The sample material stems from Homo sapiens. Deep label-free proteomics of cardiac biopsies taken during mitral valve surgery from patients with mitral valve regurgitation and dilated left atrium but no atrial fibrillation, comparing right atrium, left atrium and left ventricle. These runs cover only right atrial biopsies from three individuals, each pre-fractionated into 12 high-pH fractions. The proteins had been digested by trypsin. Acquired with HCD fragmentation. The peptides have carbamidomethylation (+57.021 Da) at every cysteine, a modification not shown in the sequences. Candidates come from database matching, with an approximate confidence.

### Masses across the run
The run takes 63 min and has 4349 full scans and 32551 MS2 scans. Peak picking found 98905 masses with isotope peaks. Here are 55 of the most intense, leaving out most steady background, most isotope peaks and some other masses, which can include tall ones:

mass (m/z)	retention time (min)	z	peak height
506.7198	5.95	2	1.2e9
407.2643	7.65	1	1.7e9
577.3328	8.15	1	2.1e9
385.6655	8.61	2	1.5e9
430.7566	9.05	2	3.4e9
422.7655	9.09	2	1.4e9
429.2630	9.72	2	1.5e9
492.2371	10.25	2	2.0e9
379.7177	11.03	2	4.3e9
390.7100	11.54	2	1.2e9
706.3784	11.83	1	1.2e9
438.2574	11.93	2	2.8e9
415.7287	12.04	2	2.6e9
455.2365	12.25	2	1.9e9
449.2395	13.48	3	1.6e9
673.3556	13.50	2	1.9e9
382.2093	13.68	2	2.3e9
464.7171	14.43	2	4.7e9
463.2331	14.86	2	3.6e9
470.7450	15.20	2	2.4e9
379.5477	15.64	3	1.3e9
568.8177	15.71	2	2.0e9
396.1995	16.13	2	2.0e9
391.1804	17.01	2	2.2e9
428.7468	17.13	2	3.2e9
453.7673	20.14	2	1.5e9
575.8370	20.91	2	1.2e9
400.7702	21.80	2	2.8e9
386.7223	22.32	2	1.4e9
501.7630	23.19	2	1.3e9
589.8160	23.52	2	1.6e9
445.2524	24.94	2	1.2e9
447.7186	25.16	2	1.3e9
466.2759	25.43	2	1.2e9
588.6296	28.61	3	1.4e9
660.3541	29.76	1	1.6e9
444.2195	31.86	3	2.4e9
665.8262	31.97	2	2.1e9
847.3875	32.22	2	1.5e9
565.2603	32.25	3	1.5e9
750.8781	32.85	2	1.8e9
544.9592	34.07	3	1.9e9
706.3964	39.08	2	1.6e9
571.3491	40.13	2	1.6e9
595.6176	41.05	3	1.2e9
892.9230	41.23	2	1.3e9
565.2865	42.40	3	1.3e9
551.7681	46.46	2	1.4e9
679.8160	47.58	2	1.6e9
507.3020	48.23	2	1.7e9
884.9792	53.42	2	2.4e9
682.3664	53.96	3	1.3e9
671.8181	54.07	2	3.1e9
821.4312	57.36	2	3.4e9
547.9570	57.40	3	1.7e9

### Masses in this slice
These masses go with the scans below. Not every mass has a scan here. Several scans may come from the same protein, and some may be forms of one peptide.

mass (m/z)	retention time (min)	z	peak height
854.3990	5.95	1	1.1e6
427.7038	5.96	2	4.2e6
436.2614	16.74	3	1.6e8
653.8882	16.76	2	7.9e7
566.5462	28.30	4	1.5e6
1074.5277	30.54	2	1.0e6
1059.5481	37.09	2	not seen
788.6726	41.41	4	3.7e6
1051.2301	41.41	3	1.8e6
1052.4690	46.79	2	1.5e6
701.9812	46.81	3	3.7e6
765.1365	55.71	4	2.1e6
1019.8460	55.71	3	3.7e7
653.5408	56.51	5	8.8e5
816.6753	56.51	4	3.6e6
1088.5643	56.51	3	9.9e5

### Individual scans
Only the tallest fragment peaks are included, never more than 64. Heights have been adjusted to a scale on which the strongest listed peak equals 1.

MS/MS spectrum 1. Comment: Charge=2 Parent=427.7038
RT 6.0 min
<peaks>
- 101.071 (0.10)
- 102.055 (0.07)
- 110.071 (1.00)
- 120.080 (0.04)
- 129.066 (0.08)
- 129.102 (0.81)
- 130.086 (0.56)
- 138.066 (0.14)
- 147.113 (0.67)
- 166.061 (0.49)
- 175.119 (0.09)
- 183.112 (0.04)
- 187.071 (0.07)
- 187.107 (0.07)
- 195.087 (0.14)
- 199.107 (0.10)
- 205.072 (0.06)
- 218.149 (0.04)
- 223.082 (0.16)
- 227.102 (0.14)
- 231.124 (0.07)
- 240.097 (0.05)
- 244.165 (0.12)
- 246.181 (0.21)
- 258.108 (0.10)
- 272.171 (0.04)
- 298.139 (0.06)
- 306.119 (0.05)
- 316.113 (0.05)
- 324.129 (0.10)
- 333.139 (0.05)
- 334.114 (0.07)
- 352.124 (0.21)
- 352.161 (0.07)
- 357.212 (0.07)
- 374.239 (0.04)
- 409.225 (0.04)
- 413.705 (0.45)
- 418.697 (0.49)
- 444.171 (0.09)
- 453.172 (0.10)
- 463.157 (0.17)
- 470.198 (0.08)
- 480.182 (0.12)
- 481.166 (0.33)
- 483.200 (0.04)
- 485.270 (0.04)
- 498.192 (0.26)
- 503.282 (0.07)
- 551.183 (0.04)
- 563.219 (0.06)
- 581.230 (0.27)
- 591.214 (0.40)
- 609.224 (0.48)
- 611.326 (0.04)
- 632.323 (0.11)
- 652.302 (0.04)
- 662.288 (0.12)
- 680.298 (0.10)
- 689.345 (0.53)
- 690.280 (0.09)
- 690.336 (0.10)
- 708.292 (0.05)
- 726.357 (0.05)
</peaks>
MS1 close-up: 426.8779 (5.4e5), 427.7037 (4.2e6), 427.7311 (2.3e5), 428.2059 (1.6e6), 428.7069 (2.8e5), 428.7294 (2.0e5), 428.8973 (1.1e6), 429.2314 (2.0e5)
Best match: [Formyl]-HGEEQVK [probable]
From: Phosphoglycerate mutase 2 (PGAM2, P15259)
Matched peaks: 147.113: y(1), 246.181: y(2), 374.239: y(3), 503.282: y(4), 632.323: y(5), 689.345: y(6), 166.061: b(1), 223.082: b(2), 352.124: b(3), 481.166: b(4), 609.224: b(5), 708.292: b(6), 129.102: y(1)-H2O, 130.086: y(1)-NH3, 357.212: y(3)-NH3, 485.270: y(4)-H2O, 205.072: b(2)-H2O, 334.114: b(3)-H2O, 463.157: b(4)-H2O, 591.214: b(5)-H2O, 690.280: b(6)-H2O, 138.066: a(1), 195.087: a(2), 324.129: a(3), 453.172: a(4), 581.230: a(5), 680.298: a(6), 418.697: p-H2O++, 187.071: GE internal, 240.097: EQ-H2O internal, 258.108: EQ internal, 316.113: GEE internal, 444.171: GEEQ internal, 101.071: imm(Q), 102.055: imm(E), 110.071: imm(H)

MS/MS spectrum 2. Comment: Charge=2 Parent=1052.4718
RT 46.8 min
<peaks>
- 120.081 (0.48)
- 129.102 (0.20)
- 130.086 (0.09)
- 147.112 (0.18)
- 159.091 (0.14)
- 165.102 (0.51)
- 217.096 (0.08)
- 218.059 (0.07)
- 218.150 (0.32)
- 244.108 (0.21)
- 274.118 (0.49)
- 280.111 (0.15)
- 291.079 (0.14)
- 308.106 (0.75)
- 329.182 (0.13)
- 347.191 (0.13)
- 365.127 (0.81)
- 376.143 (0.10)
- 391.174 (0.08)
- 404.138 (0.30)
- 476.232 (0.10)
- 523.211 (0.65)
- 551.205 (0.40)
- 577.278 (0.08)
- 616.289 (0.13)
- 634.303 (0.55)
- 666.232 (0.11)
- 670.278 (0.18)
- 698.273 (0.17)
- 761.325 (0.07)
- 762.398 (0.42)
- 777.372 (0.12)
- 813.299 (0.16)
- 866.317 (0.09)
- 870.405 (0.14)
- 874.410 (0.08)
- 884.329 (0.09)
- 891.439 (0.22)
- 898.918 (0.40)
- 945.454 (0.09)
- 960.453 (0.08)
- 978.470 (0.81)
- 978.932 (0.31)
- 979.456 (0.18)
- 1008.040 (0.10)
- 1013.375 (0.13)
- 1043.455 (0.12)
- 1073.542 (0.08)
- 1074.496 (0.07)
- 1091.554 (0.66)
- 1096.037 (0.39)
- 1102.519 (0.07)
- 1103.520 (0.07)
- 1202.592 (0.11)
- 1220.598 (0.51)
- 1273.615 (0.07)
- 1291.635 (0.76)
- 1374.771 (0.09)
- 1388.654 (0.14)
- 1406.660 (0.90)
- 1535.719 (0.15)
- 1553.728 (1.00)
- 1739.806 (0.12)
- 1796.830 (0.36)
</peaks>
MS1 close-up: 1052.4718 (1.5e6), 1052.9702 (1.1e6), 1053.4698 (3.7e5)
Best match: FCGWFDAELSEKGTEEAK [secure]
From: Phosphoglycerate mutase 2 (PGAM2, P15259)
Matched peaks: 147.112: y(1), 218.150: y(2), 347.191: y(3), 476.232: y(4), 577.278: y(5), 634.303: y(6), 762.398: y(7), 891.439: y(8), 978.470: y(9), 1091.554: y(10), 1220.598: y(11), 1291.635: y(12), 1406.660: y(13), 1553.728: y(14), 777.372: y(14)++, 1739.806: y(15), 870.405: y(15)++, 1796.830: y(16), 898.918: y(16)++, 978.932: y(17)++, 308.106: b(2), 365.127: b(3), 551.205: b(4), 698.273: b(5), 813.299: b(6), 884.329: b(7), 1013.375: b(8), 129.102: y(1)-H2O, 130.086: y(1)-NH3, 329.182: y(3)-H2O, 616.289: y(6)-H2O, 874.410: y(8)-NH3, 960.453: y(9)-H2O, 1073.542: y(10)-H2O, 1202.592: y(11)-H2O, 1273.615: y(12)-H2O, 1388.654: y(13)-H2O, 1535.719: y(14)-H2O, 280.111: a(2), 523.211: a(4), 670.278: a(5), 1043.455: p-H2O++, 218.059: CG internal, 244.108: GW internal, 391.174: GWF internal, 404.138: CGW internal, 120.081: imm(F), 159.091: imm(W)

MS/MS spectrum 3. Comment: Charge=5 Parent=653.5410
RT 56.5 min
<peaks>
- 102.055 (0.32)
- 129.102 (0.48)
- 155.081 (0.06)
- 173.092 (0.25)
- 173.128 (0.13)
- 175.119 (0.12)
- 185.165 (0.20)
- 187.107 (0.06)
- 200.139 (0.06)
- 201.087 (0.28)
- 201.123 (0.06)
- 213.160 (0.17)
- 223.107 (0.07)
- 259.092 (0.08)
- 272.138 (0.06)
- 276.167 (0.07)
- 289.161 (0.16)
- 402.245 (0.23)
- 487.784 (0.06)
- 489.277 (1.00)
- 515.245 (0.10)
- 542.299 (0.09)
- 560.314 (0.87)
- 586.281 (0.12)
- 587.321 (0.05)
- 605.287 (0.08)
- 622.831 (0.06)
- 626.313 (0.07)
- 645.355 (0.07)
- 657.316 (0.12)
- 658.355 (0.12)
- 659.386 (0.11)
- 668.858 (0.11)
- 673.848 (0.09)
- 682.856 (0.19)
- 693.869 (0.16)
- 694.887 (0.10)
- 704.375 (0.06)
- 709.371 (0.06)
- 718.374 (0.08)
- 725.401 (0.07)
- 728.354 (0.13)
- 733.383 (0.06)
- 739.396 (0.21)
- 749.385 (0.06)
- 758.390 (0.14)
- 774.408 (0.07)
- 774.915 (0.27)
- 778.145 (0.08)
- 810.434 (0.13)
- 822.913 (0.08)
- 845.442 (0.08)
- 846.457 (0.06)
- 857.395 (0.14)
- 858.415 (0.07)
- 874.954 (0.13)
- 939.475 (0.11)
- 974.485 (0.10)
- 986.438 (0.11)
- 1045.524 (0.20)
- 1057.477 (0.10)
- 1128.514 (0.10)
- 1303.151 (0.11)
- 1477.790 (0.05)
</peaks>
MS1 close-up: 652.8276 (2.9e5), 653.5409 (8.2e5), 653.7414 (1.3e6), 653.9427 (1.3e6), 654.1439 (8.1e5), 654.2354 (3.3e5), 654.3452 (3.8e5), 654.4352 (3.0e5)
Best match: VLEELHKAEDSLLAAEEAAAKAEADVASLNR [secure]
From: Isoform 6 of Tropomyosin alpha-1 chain (TPM1, P09493-6)
Matched peaks: 175.119: y(1), 289.161: y(2), 402.245: y(3), 489.277: y(4), 560.314: y(5), 659.386: y(6), 774.408: y(7), 845.442: y(8), 974.485: y(9), 1045.524: y(10), 622.831: y(12)++, 658.355: y(13)++, 693.869: y(14)++, 758.390: y(15)++, 822.913: y(16)++, 213.160: b(2), 626.313: b(11)++, 682.856: b(12)++, 1477.790: b(13), 739.396: b(13)++, 774.915: b(14)++, 810.434: b(15)++, 874.954: b(16)++, 939.475: b(17)++, 1303.151: b(25)++, 272.138: y(2)-NH3, 542.299: y(5)-H2O, 749.385: y(15)-H2O++, 673.848: b(12)-H2O++, 185.165: a(2), 173.092: AE-CO internal, 173.128: SL-CO internal, 200.139: KA internal, 201.087: AE internal, 201.123: SL internal, 259.092: EE internal, 102.055: imm(E)

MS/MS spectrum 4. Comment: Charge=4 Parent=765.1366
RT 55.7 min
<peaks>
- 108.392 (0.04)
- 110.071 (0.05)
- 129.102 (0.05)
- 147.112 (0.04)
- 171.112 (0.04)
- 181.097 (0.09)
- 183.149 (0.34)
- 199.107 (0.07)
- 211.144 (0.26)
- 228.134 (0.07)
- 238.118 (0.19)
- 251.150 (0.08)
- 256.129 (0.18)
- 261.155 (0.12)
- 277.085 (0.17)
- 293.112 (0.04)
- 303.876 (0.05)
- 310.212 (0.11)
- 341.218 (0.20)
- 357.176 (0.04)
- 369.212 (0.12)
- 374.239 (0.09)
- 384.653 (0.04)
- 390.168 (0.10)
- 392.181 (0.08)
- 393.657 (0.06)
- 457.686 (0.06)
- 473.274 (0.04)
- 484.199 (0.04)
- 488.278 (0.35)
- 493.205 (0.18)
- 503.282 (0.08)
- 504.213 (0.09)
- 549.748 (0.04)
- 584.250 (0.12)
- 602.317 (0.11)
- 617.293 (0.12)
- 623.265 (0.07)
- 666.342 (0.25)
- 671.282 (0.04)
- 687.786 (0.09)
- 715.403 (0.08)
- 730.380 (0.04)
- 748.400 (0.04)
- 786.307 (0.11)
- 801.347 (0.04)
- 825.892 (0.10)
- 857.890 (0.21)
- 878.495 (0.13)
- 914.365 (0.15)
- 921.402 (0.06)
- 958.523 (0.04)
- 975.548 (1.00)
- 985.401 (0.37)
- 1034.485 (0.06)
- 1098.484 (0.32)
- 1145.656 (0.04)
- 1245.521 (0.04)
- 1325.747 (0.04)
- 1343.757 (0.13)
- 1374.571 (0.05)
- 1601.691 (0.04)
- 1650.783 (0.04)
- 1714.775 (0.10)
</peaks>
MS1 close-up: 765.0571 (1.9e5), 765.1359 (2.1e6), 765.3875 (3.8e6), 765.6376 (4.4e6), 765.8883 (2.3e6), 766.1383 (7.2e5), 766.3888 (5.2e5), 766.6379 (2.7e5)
Best match: HLEGM[Oxidation]SDQAIM[Oxidation]ELNLPTGIPIVYELNK [secure]
From: Phosphoglycerate mutase 2 (PGAM2, P15259)
Matched peaks: 147.112: y(1), 261.155: y(2), 374.239: y(3), 503.282: y(4), 666.342: y(5), 878.495: y(7), 975.548: y(8), 488.278: y(8)++, 1145.656: y(10), 1343.757: y(12), 251.150: b(2), 584.250: b(5), 671.282: b(6), 786.307: b(7), 393.657: b(7)++, 914.365: b(8), 457.686: b(8)++, 985.401: b(9), 493.205: b(9)++, 1098.484: b(10), 549.748: b(10)++, 1245.521: b(11), 623.265: b(11)++, 1374.571: b(12), 687.786: b(12)++, 1601.691: b(14), 801.347: b(14)++, 1714.775: b(15), 857.890: b(15)++, 129.102: y(1)-H2O, 958.523: y(8)-NH3, 1325.747: y(12)-H2O, 384.653: b(7)-H2O++, 921.402: b(9)-CH4SO, 484.199: b(9)-H2O++, 1034.485: b(10)-CH4SO, 1650.783: b(15)-CH4SO, 171.112: GI internal, 181.097: PT-H2O internal, 183.149: LP-CO internal, 199.107: PT internal, 211.144: LP internal, 228.134: LN internal, 238.118: PTG-H2O internal, 256.129: PTG internal, 277.085: M[Oxidation]E internal, 293.112: YE internal, 310.212: PIV internal, 341.218: LNL internal, 357.176: ELN internal, 369.212: LPTG internal, 390.168: IM[Oxidation]E internal, 392.181: VYE internal, 473.274: PIVY internal, 504.213: M[Oxidation]ELN internal, 602.317: PIVYE internal, 715.403: PIVYEL internal, 110.071: imm(H)

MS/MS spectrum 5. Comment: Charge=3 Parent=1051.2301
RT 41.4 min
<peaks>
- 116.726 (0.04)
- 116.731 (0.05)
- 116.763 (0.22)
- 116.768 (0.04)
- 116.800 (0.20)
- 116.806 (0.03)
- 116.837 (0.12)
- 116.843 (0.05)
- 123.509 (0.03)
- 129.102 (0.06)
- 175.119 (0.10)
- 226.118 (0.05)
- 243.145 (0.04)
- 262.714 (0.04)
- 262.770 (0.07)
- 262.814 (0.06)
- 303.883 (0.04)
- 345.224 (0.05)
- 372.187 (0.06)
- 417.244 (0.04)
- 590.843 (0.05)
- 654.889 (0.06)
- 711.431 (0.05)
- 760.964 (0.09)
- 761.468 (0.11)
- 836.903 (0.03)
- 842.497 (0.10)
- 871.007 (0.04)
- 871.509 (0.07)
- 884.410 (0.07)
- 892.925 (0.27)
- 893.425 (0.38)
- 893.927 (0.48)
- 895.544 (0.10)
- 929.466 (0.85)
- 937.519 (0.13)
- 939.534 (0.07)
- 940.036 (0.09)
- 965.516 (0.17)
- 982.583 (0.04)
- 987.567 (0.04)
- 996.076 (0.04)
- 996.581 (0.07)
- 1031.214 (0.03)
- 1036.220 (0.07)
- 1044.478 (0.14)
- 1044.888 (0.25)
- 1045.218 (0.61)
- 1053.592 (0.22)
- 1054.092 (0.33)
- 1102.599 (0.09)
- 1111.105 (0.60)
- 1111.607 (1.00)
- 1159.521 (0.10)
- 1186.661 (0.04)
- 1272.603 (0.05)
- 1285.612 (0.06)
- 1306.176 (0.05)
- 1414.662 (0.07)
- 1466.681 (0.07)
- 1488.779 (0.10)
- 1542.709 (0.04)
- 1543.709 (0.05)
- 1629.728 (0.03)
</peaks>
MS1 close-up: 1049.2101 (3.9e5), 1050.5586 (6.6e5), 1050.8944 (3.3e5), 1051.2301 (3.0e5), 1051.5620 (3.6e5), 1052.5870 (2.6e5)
Best match: RLNRPLTLSEKIVYGHLDDPASQEIER with an M+2 precursor [probable]
From: Aconitate hydratase, mitochondrial (ACO2, Q99798)
Matched peaks: 175.119: y(1), 417.244: y(3), 929.466: y(8), 1159.521: y(10), 1272.603: y(11), 1466.681: y(13), 590.843: b(10)++, 654.889: b(11)++, 711.431: b(12)++, 760.964: b(13)++, 842.497: b(14)++, 871.007: b(15)++, 939.534: b(16)++, 996.076: b(17)++, 1053.592: b(18)++, 1111.105: b(19)++, 372.187: y(6)-H2O++, 1488.779: y(26)-NH3++, 987.567: b(17)-NH3++, 1102.599: b(19)-NH3++, 1044.888: p-NH3+++, 761.468: b(13)++ isotope, 871.509: b(15)++ isotope, 940.036: b(16)++ isotope, 996.581: b(17)++ isotope, 1045.218: p-NH3+++ isotope, 1054.092: b(18)++ isotope, 1111.607: b(19)++ isotope

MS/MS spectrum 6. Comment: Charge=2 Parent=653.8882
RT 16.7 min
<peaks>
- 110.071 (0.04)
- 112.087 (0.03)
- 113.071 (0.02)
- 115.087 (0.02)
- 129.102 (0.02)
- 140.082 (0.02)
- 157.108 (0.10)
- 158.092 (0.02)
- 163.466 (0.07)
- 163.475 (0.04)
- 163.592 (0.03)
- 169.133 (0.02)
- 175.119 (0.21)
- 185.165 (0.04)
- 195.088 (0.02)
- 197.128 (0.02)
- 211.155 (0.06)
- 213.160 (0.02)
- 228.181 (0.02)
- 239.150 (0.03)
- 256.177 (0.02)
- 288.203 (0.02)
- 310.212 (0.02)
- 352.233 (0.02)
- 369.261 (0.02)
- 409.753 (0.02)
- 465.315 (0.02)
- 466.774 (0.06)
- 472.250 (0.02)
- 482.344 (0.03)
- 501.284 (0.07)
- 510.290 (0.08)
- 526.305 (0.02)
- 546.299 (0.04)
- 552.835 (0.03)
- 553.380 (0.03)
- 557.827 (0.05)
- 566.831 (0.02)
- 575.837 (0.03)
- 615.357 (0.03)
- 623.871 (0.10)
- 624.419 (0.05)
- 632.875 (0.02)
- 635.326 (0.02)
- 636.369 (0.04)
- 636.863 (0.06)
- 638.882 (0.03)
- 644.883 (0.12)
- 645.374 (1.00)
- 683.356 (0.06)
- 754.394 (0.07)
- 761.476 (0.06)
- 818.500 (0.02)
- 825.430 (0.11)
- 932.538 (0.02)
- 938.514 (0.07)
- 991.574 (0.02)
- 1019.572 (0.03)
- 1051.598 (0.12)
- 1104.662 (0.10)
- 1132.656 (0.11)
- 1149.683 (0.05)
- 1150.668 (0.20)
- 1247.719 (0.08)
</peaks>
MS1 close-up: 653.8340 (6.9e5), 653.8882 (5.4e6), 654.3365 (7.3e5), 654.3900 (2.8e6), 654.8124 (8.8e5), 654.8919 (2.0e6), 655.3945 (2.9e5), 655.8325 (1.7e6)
Best match: RVLIAAHGNSLR [secure]
From: Phosphoglycerate mutase 2 (PGAM2, P15259) (or a close relative)
Matched peaks: 175.119: y(1), 288.203: y(2), 546.299: y(5), 683.356: y(6), 754.394: y(7), 825.430: y(8), 938.514: y(9), 1051.598: y(10), 526.305: y(10)++, 1150.668: y(11), 575.837: y(11)++, 256.177: b(2), 369.261: b(3), 482.344: b(4), 553.380: b(5), 624.419: b(6), 761.476: b(7), 818.500: b(8), 409.753: b(8)++, 932.538: b(9), 466.774: b(9)++, 1019.572: b(10), 510.290: b(10)++, 1132.656: b(11), 566.831: b(11)++, 157.108: y(1)-H2O, 158.092: y(1)-NH3, 472.250: y(4)-NH3, 239.150: b(2)-NH3, 352.233: b(3)-NH3, 465.315: b(4)-NH3, 501.284: b(10)-H2O++, 557.827: b(11)-H2O++, 228.181: a(2), 991.574: a(10), 1104.662: a(11), 644.883: p-H2O++, 645.374: p-NH3++, 185.165: VL-CO internal, 195.088: HG internal, 213.160: VL internal, 110.071: imm(H), 112.087: imm(R-NH3)

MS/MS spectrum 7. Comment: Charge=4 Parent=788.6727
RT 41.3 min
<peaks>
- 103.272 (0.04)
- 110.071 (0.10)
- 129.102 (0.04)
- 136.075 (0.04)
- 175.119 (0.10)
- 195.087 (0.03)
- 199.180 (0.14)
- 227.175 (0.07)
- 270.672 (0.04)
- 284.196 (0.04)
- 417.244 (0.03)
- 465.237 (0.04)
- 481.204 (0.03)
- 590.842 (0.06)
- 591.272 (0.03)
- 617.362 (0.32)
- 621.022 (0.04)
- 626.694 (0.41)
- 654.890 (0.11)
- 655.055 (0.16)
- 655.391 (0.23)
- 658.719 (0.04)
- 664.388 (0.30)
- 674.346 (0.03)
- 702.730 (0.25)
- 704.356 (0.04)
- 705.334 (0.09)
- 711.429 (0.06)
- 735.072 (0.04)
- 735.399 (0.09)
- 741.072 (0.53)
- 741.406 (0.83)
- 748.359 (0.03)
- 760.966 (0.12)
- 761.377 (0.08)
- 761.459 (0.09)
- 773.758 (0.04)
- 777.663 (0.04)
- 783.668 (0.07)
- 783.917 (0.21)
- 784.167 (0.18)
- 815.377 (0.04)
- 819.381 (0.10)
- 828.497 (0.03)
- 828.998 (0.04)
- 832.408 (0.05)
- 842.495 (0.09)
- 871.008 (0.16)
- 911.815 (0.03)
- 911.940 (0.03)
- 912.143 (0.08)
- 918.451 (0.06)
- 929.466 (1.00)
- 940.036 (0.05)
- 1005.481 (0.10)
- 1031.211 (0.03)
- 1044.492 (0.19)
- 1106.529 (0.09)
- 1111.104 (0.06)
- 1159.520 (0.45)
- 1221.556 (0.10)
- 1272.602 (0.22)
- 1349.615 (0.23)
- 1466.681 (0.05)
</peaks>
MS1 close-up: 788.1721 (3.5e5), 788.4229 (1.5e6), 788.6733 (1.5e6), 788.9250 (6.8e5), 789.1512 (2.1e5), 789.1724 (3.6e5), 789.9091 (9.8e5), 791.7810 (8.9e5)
Best match: RLNRPLTLSEKIVYGHLDDPASQEIER with an M+2 precursor [secure]
From: Aconitate hydratase, mitochondrial (ACO2, Q99798)
Matched peaks: 175.119: y(1), 417.244: y(3), 674.346: y(5), 761.377: y(6), 832.408: y(7), 929.466: y(8), 465.237: y(8)++, 1044.492: y(9), 1159.520: y(10), 1272.602: y(11), 705.334: y(12)++, 1466.681: y(13), 815.377: y(14)++, 270.672: b(4)++, 590.842: b(10)++, 654.890: b(11)++, 711.429: b(12)++, 760.966: b(13)++, 842.495: b(14)++, 871.008: b(15)++, 626.694: b(16)+++, 664.388: b(17)+++, 702.730: b(18)+++, 1111.104: b(19)++, 741.072: b(19)+++, 911.815: b(24)+++, 783.668: p-H2O++++, 783.917: p-NH3++++, 195.087: GH internal, 481.204: HLDD internal, 110.071: imm(H), 136.075: imm(Y), 655.391: b(11)++ isotope, 741.406: b(19)+++ isotope, 784.167: p-NH3++++ isotope, 912.143: b(24)+++ isotope

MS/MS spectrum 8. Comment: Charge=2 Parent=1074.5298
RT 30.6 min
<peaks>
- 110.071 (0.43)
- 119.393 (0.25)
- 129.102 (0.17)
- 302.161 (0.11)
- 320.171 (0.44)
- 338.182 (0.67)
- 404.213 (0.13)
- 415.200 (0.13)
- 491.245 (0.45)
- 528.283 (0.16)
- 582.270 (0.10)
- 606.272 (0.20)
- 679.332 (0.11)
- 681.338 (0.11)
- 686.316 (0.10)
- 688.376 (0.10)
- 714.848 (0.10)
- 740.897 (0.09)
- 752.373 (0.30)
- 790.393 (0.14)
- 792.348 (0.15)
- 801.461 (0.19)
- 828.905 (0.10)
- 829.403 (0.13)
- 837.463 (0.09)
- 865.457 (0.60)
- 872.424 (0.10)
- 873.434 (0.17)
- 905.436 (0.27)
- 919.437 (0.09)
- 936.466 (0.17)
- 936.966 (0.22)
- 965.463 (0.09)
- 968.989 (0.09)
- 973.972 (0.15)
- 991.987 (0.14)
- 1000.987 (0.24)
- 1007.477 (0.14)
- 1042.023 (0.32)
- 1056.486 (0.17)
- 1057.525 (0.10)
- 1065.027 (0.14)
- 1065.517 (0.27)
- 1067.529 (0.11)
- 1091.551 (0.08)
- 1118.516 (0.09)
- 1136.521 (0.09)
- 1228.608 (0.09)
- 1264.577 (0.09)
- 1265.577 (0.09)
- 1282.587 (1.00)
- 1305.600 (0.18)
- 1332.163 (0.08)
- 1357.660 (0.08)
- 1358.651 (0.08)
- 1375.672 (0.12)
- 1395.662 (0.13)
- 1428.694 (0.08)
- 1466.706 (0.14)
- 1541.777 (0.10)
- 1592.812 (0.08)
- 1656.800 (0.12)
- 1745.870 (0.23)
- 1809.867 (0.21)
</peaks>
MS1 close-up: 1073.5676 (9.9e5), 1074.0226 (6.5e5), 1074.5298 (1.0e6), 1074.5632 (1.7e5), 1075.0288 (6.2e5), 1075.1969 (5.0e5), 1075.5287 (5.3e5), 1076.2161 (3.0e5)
Best match: LSHPM[Oxidation]VAIPEHEALDSKEQ with an M+1 precursor [probable]; else LSHP[Oxidation]MVAIPEHEALDSKEQ with an M+1 precursor [outside chance]
Too few site-determining ions to place the modification firmly.
From: Muscular LMNA-interacting protein (MLIP, Q5VWP3)
Matched peaks under the best match: 404.213: y(3), 491.245: y(4), 606.272: y(5), 790.393: y(7), 919.437: y(8), 1056.486: y(9), 1282.587: y(11), 1395.662: y(12), 1466.706: y(13), 1809.867: y(16), 905.436: y(16)++, 973.972: y(17)++, 338.182: b(3), 582.270: b(5), 681.338: b(6), 752.373: b(7), 865.457: b(8), 1091.551: b(10), 1228.608: b(11), 1357.660: b(12), 679.332: b(12)++, 1428.694: b(13), 714.848: b(13)++, 1541.777: b(14), 1656.800: b(15), 828.905: b(15)++, 872.424: b(16)++, 936.466: b(17)++, 1000.987: b(18)++, 1264.577: y(11)-H2O, 1745.870: y(16)-CH4SO, 873.434: y(16)-CH4SO++, 320.171: b(3)-H2O, 688.376: b(7)-CH4SO, 801.461: b(8)-CH4SO, 1592.812: b(15)-CH4SO, 991.987: b(18)-H2O++, 837.463: a(8), 1042.023: p-CH4SO++, 1065.027: p-H2O++, 1065.517: p-NH3++, 415.200: PM[Oxidation]VA internal, 528.283: PM[Oxidation]VAI internal, 110.071: imm(H), 829.403: b(15)++ isotope, 936.966: b(17)++ isotope, 1265.577: y(11)-H2O isotope

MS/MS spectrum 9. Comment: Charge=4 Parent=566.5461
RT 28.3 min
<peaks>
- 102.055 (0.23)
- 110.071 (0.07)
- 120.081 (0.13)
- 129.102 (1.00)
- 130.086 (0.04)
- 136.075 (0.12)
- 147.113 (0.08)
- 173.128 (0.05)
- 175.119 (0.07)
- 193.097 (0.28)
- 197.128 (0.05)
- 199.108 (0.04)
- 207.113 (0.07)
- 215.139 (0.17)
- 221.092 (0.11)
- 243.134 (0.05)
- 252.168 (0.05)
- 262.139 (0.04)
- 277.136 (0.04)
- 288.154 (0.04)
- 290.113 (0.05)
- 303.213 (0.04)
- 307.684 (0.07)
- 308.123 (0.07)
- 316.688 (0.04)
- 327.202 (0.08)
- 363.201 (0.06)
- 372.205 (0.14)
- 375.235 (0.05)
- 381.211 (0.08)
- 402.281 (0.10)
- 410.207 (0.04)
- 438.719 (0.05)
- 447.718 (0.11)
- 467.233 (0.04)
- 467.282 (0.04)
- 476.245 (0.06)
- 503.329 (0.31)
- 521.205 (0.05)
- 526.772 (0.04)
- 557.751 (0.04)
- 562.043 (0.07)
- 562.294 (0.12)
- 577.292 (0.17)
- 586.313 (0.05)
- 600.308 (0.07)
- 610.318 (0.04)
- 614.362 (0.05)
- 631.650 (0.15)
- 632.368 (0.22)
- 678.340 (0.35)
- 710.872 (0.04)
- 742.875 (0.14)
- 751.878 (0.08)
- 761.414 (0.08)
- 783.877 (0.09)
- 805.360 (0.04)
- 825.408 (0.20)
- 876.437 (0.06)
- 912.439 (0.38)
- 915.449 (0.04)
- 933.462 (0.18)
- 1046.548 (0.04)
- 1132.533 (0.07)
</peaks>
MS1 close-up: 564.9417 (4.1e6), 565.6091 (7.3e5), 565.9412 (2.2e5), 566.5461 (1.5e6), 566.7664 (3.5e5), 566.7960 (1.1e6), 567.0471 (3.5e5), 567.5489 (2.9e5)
Best match: ELKPTKPM[Oxidation]Q[Deamidated]FLGDEETVRK [probable]
From: Phosphoglycerate mutase 2 (PGAM2, P15259)
Matched peaks: 147.113: y(1), 303.213: y(2), 402.281: y(3), 503.329: y(4), 252.168: y(4)++, 632.368: y(5), 316.688: y(5)++, 761.414: y(6), 381.211: y(6)++, 876.437: y(7), 933.462: y(8), 467.233: y(8)++, 1046.548: y(9), 783.877: y(13)++, 631.650: y(16)+++, 243.134: b(2), 751.878: b(13)++, 129.102: y(1)-H2O, 130.086: y(1)-NH3, 614.362: y(5)-H2O, 307.684: y(5)-H2O++, 372.205: y(6)-H2O++, 915.449: y(8)-H2O, 526.772: b(9)-H2O++, 600.308: b(10)-H2O++, 742.875: b(13)-H2O++, 102.055: a(1), 215.139: a(2), 562.043: p-H2O++++, 562.294: p-NH3++++, 199.108: PT internal, 327.202: KPT internal, 521.205: PM[Oxidation]Q[Deamidated]F internal, 120.081: imm(F)

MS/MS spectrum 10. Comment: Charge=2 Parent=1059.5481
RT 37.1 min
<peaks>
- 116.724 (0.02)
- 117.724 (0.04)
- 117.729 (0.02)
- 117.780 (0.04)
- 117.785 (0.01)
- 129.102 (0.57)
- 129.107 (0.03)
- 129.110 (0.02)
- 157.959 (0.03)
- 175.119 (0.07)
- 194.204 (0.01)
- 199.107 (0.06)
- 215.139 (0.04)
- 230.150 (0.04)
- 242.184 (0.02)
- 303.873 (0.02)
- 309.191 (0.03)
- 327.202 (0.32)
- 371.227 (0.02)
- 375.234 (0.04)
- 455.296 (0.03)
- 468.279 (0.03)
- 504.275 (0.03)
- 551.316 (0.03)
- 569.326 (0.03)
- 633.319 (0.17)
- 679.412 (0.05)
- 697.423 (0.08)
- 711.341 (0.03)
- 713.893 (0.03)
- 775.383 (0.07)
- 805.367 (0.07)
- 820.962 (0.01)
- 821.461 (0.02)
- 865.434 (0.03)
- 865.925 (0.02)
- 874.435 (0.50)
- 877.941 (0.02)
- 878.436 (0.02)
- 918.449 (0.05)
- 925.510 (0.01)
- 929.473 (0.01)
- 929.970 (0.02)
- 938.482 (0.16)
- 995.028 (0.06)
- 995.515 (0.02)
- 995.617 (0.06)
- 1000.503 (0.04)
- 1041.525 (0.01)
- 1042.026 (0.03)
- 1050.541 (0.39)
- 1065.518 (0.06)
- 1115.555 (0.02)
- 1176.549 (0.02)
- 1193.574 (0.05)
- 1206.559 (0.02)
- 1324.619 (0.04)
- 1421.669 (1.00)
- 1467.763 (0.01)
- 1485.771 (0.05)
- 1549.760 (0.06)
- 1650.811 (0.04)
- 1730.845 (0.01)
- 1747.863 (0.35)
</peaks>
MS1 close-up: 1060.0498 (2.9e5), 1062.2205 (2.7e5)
Best match: ELKPTKPMQFLGDEETVR [secure]
From: Phosphoglycerate mutase 2 (PGAM2, P15259)
Matched peaks: 175.119: y(1), 375.234: y(3), 504.275: y(4), 633.319: y(5), 805.367: y(7), 918.449: y(8), 1065.518: y(9), 1193.574: y(10), 1324.619: y(11), 1421.669: y(12), 711.341: y(12)++, 1549.760: y(13), 775.383: y(13)++, 1650.811: y(14), 1747.863: y(15), 874.435: y(15)++, 938.482: y(16)++, 995.028: y(17)++, 371.227: b(3), 468.279: b(4), 569.326: b(5), 697.423: b(6), 925.510: b(8), 1485.771: b(13), 1176.549: y(10)-NH3, 1730.845: y(15)-NH3, 865.434: y(15)-H2O++, 865.925: y(15)-NH3++, 929.473: y(16)-H2O++, 929.970: y(16)-NH3++, 551.316: b(5)-H2O, 679.412: b(6)-H2O, 1467.763: b(13)-H2O, 215.139: a(2), 1050.541: p-H2O++, 199.107: PT internal, 230.150: TK internal, 242.184: LK internal, 309.191: KPT-H2O internal, 327.202: KPT internal, 455.296: KPTK internal

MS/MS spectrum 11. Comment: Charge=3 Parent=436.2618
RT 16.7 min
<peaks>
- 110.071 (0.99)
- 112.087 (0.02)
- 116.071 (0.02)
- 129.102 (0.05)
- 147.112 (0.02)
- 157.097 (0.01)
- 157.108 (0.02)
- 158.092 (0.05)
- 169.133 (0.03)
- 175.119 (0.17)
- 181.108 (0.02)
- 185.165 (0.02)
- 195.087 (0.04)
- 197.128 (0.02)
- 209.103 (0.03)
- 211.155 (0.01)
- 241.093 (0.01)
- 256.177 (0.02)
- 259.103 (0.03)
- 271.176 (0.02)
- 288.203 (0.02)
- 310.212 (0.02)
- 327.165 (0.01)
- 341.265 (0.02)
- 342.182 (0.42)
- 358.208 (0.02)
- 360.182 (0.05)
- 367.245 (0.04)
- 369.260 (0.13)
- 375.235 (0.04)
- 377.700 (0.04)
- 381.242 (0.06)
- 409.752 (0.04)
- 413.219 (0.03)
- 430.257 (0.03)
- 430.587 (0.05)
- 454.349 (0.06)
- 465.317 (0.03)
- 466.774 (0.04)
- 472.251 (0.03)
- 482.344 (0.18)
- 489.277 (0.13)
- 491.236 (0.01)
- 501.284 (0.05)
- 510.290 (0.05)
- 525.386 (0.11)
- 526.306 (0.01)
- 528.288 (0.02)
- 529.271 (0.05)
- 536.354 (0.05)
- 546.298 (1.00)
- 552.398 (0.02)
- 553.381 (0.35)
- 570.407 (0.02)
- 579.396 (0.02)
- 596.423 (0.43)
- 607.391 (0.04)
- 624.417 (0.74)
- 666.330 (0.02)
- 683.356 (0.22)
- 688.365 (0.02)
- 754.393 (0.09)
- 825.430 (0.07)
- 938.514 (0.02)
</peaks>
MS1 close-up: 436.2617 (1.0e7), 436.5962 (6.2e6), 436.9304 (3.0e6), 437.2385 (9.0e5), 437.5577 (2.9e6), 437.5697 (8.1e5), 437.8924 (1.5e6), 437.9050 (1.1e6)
The same neutral mass as scan 6, in a different charge state and at about the same time. Recurring here: that scan's y(1), y(2), y(5), y(6), y(7), y(8), y(9) and y(10)++.
Best match: RVLIAAHGNSLR [secure]
From: Phosphoglycerate mutase 2 (PGAM2, P15259) (or a close relative)
Matched peaks: 175.119: y(1), 288.203: y(2), 375.235: y(3), 489.277: y(4), 546.298: y(5), 683.356: y(6), 342.182: y(6)++, 754.393: y(7), 377.700: y(7)++, 825.430: y(8), 413.219: y(8)++, 938.514: y(9), 526.306: y(10)++, 256.177: b(2), 369.260: b(3), 482.344: b(4), 553.381: b(5), 624.417: b(6), 381.242: b(7)++, 409.752: b(8)++, 466.774: b(9)++, 510.290: b(10)++, 157.108: y(1)-H2O, 158.092: y(1)-NH3, 271.176: y(2)-NH3, 358.208: y(3)-NH3, 472.251: y(4)-NH3, 528.288: y(5)-H2O, 529.271: y(5)-NH3, 666.330: y(6)-NH3, 465.317: b(4)-NH3, 536.354: b(5)-NH3, 607.391: b(6)-NH3, 501.284: b(10)-H2O++, 341.265: a(3), 454.349: a(4), 525.386: a(5), 596.423: a(6), 430.257: p-H2O+++, 430.587: p-NH3+++, 181.108: AH-CO internal, 195.087: HG internal, 209.103: AH internal, 241.093: GNS-H2O internal, 259.103: GNS internal, 110.071: imm(H), 112.087: imm(R-NH3)

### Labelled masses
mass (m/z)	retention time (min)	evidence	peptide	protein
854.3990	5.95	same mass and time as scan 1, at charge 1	[Formyl]-HGEEQVK	PGAM2
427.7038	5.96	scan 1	[Formyl]-HGEEQVK	PGAM2
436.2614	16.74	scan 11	RVLIAAHGNSLR	PGAM2 (or a close relative)
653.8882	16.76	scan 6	RVLIAAHGNSLR	PGAM2 (or a close relative)
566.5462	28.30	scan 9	ELKPTKPM[Oxidation]Q[Deamidated]FLGDEETVRK	PGAM2
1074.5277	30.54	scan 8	LSHPM[Oxidation]VAIPEHEALDSKEQ with an M+1 precursor (site uncertain)	MLIP
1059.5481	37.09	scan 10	ELKPTKPMQFLGDEETVR	PGAM2
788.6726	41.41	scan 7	RLNRPLTLSEKIVYGHLDDPASQEIER with an M+2 precursor	ACO2
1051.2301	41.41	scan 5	RLNRPLTLSEKIVYGHLDDPASQEIER with an M+2 precursor	ACO2
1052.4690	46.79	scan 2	FCGWFDAELSEKGTEEAK	PGAM2
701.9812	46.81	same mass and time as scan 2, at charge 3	FCGWFDAELSEKGTEEAK	PGAM2
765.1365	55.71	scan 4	HLEGM[Oxidation]SDQAIM[Oxidation]ELNLPTGIPIVYELNK	PGAM2
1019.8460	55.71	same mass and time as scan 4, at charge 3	HLEGM[Oxidation]SDQAIM[Oxidation]ELNLPTGIPIVYELNK	PGAM2
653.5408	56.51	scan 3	VLEELHKAEDSLLAAEEAAAKAEADVASLNR	TPM1
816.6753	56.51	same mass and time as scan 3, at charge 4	VLEELHKAEDSLLAAEEAAAKAEADVASLNR	TPM1
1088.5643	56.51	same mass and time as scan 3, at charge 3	VLEELHKAEDSLLAAEEAAAKAEADVASLNR	TPM1

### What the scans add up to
- Scans 1, 2, 4, 6, 9, 10 and 11: 6 peptides of Phosphoglycerate mutase 2 (PGAM2, P15259). These scans cover residues 22-39, 107-113, 180-191 and 196-241 of its 253 residues. 1 of the peptides could also come from a close relative.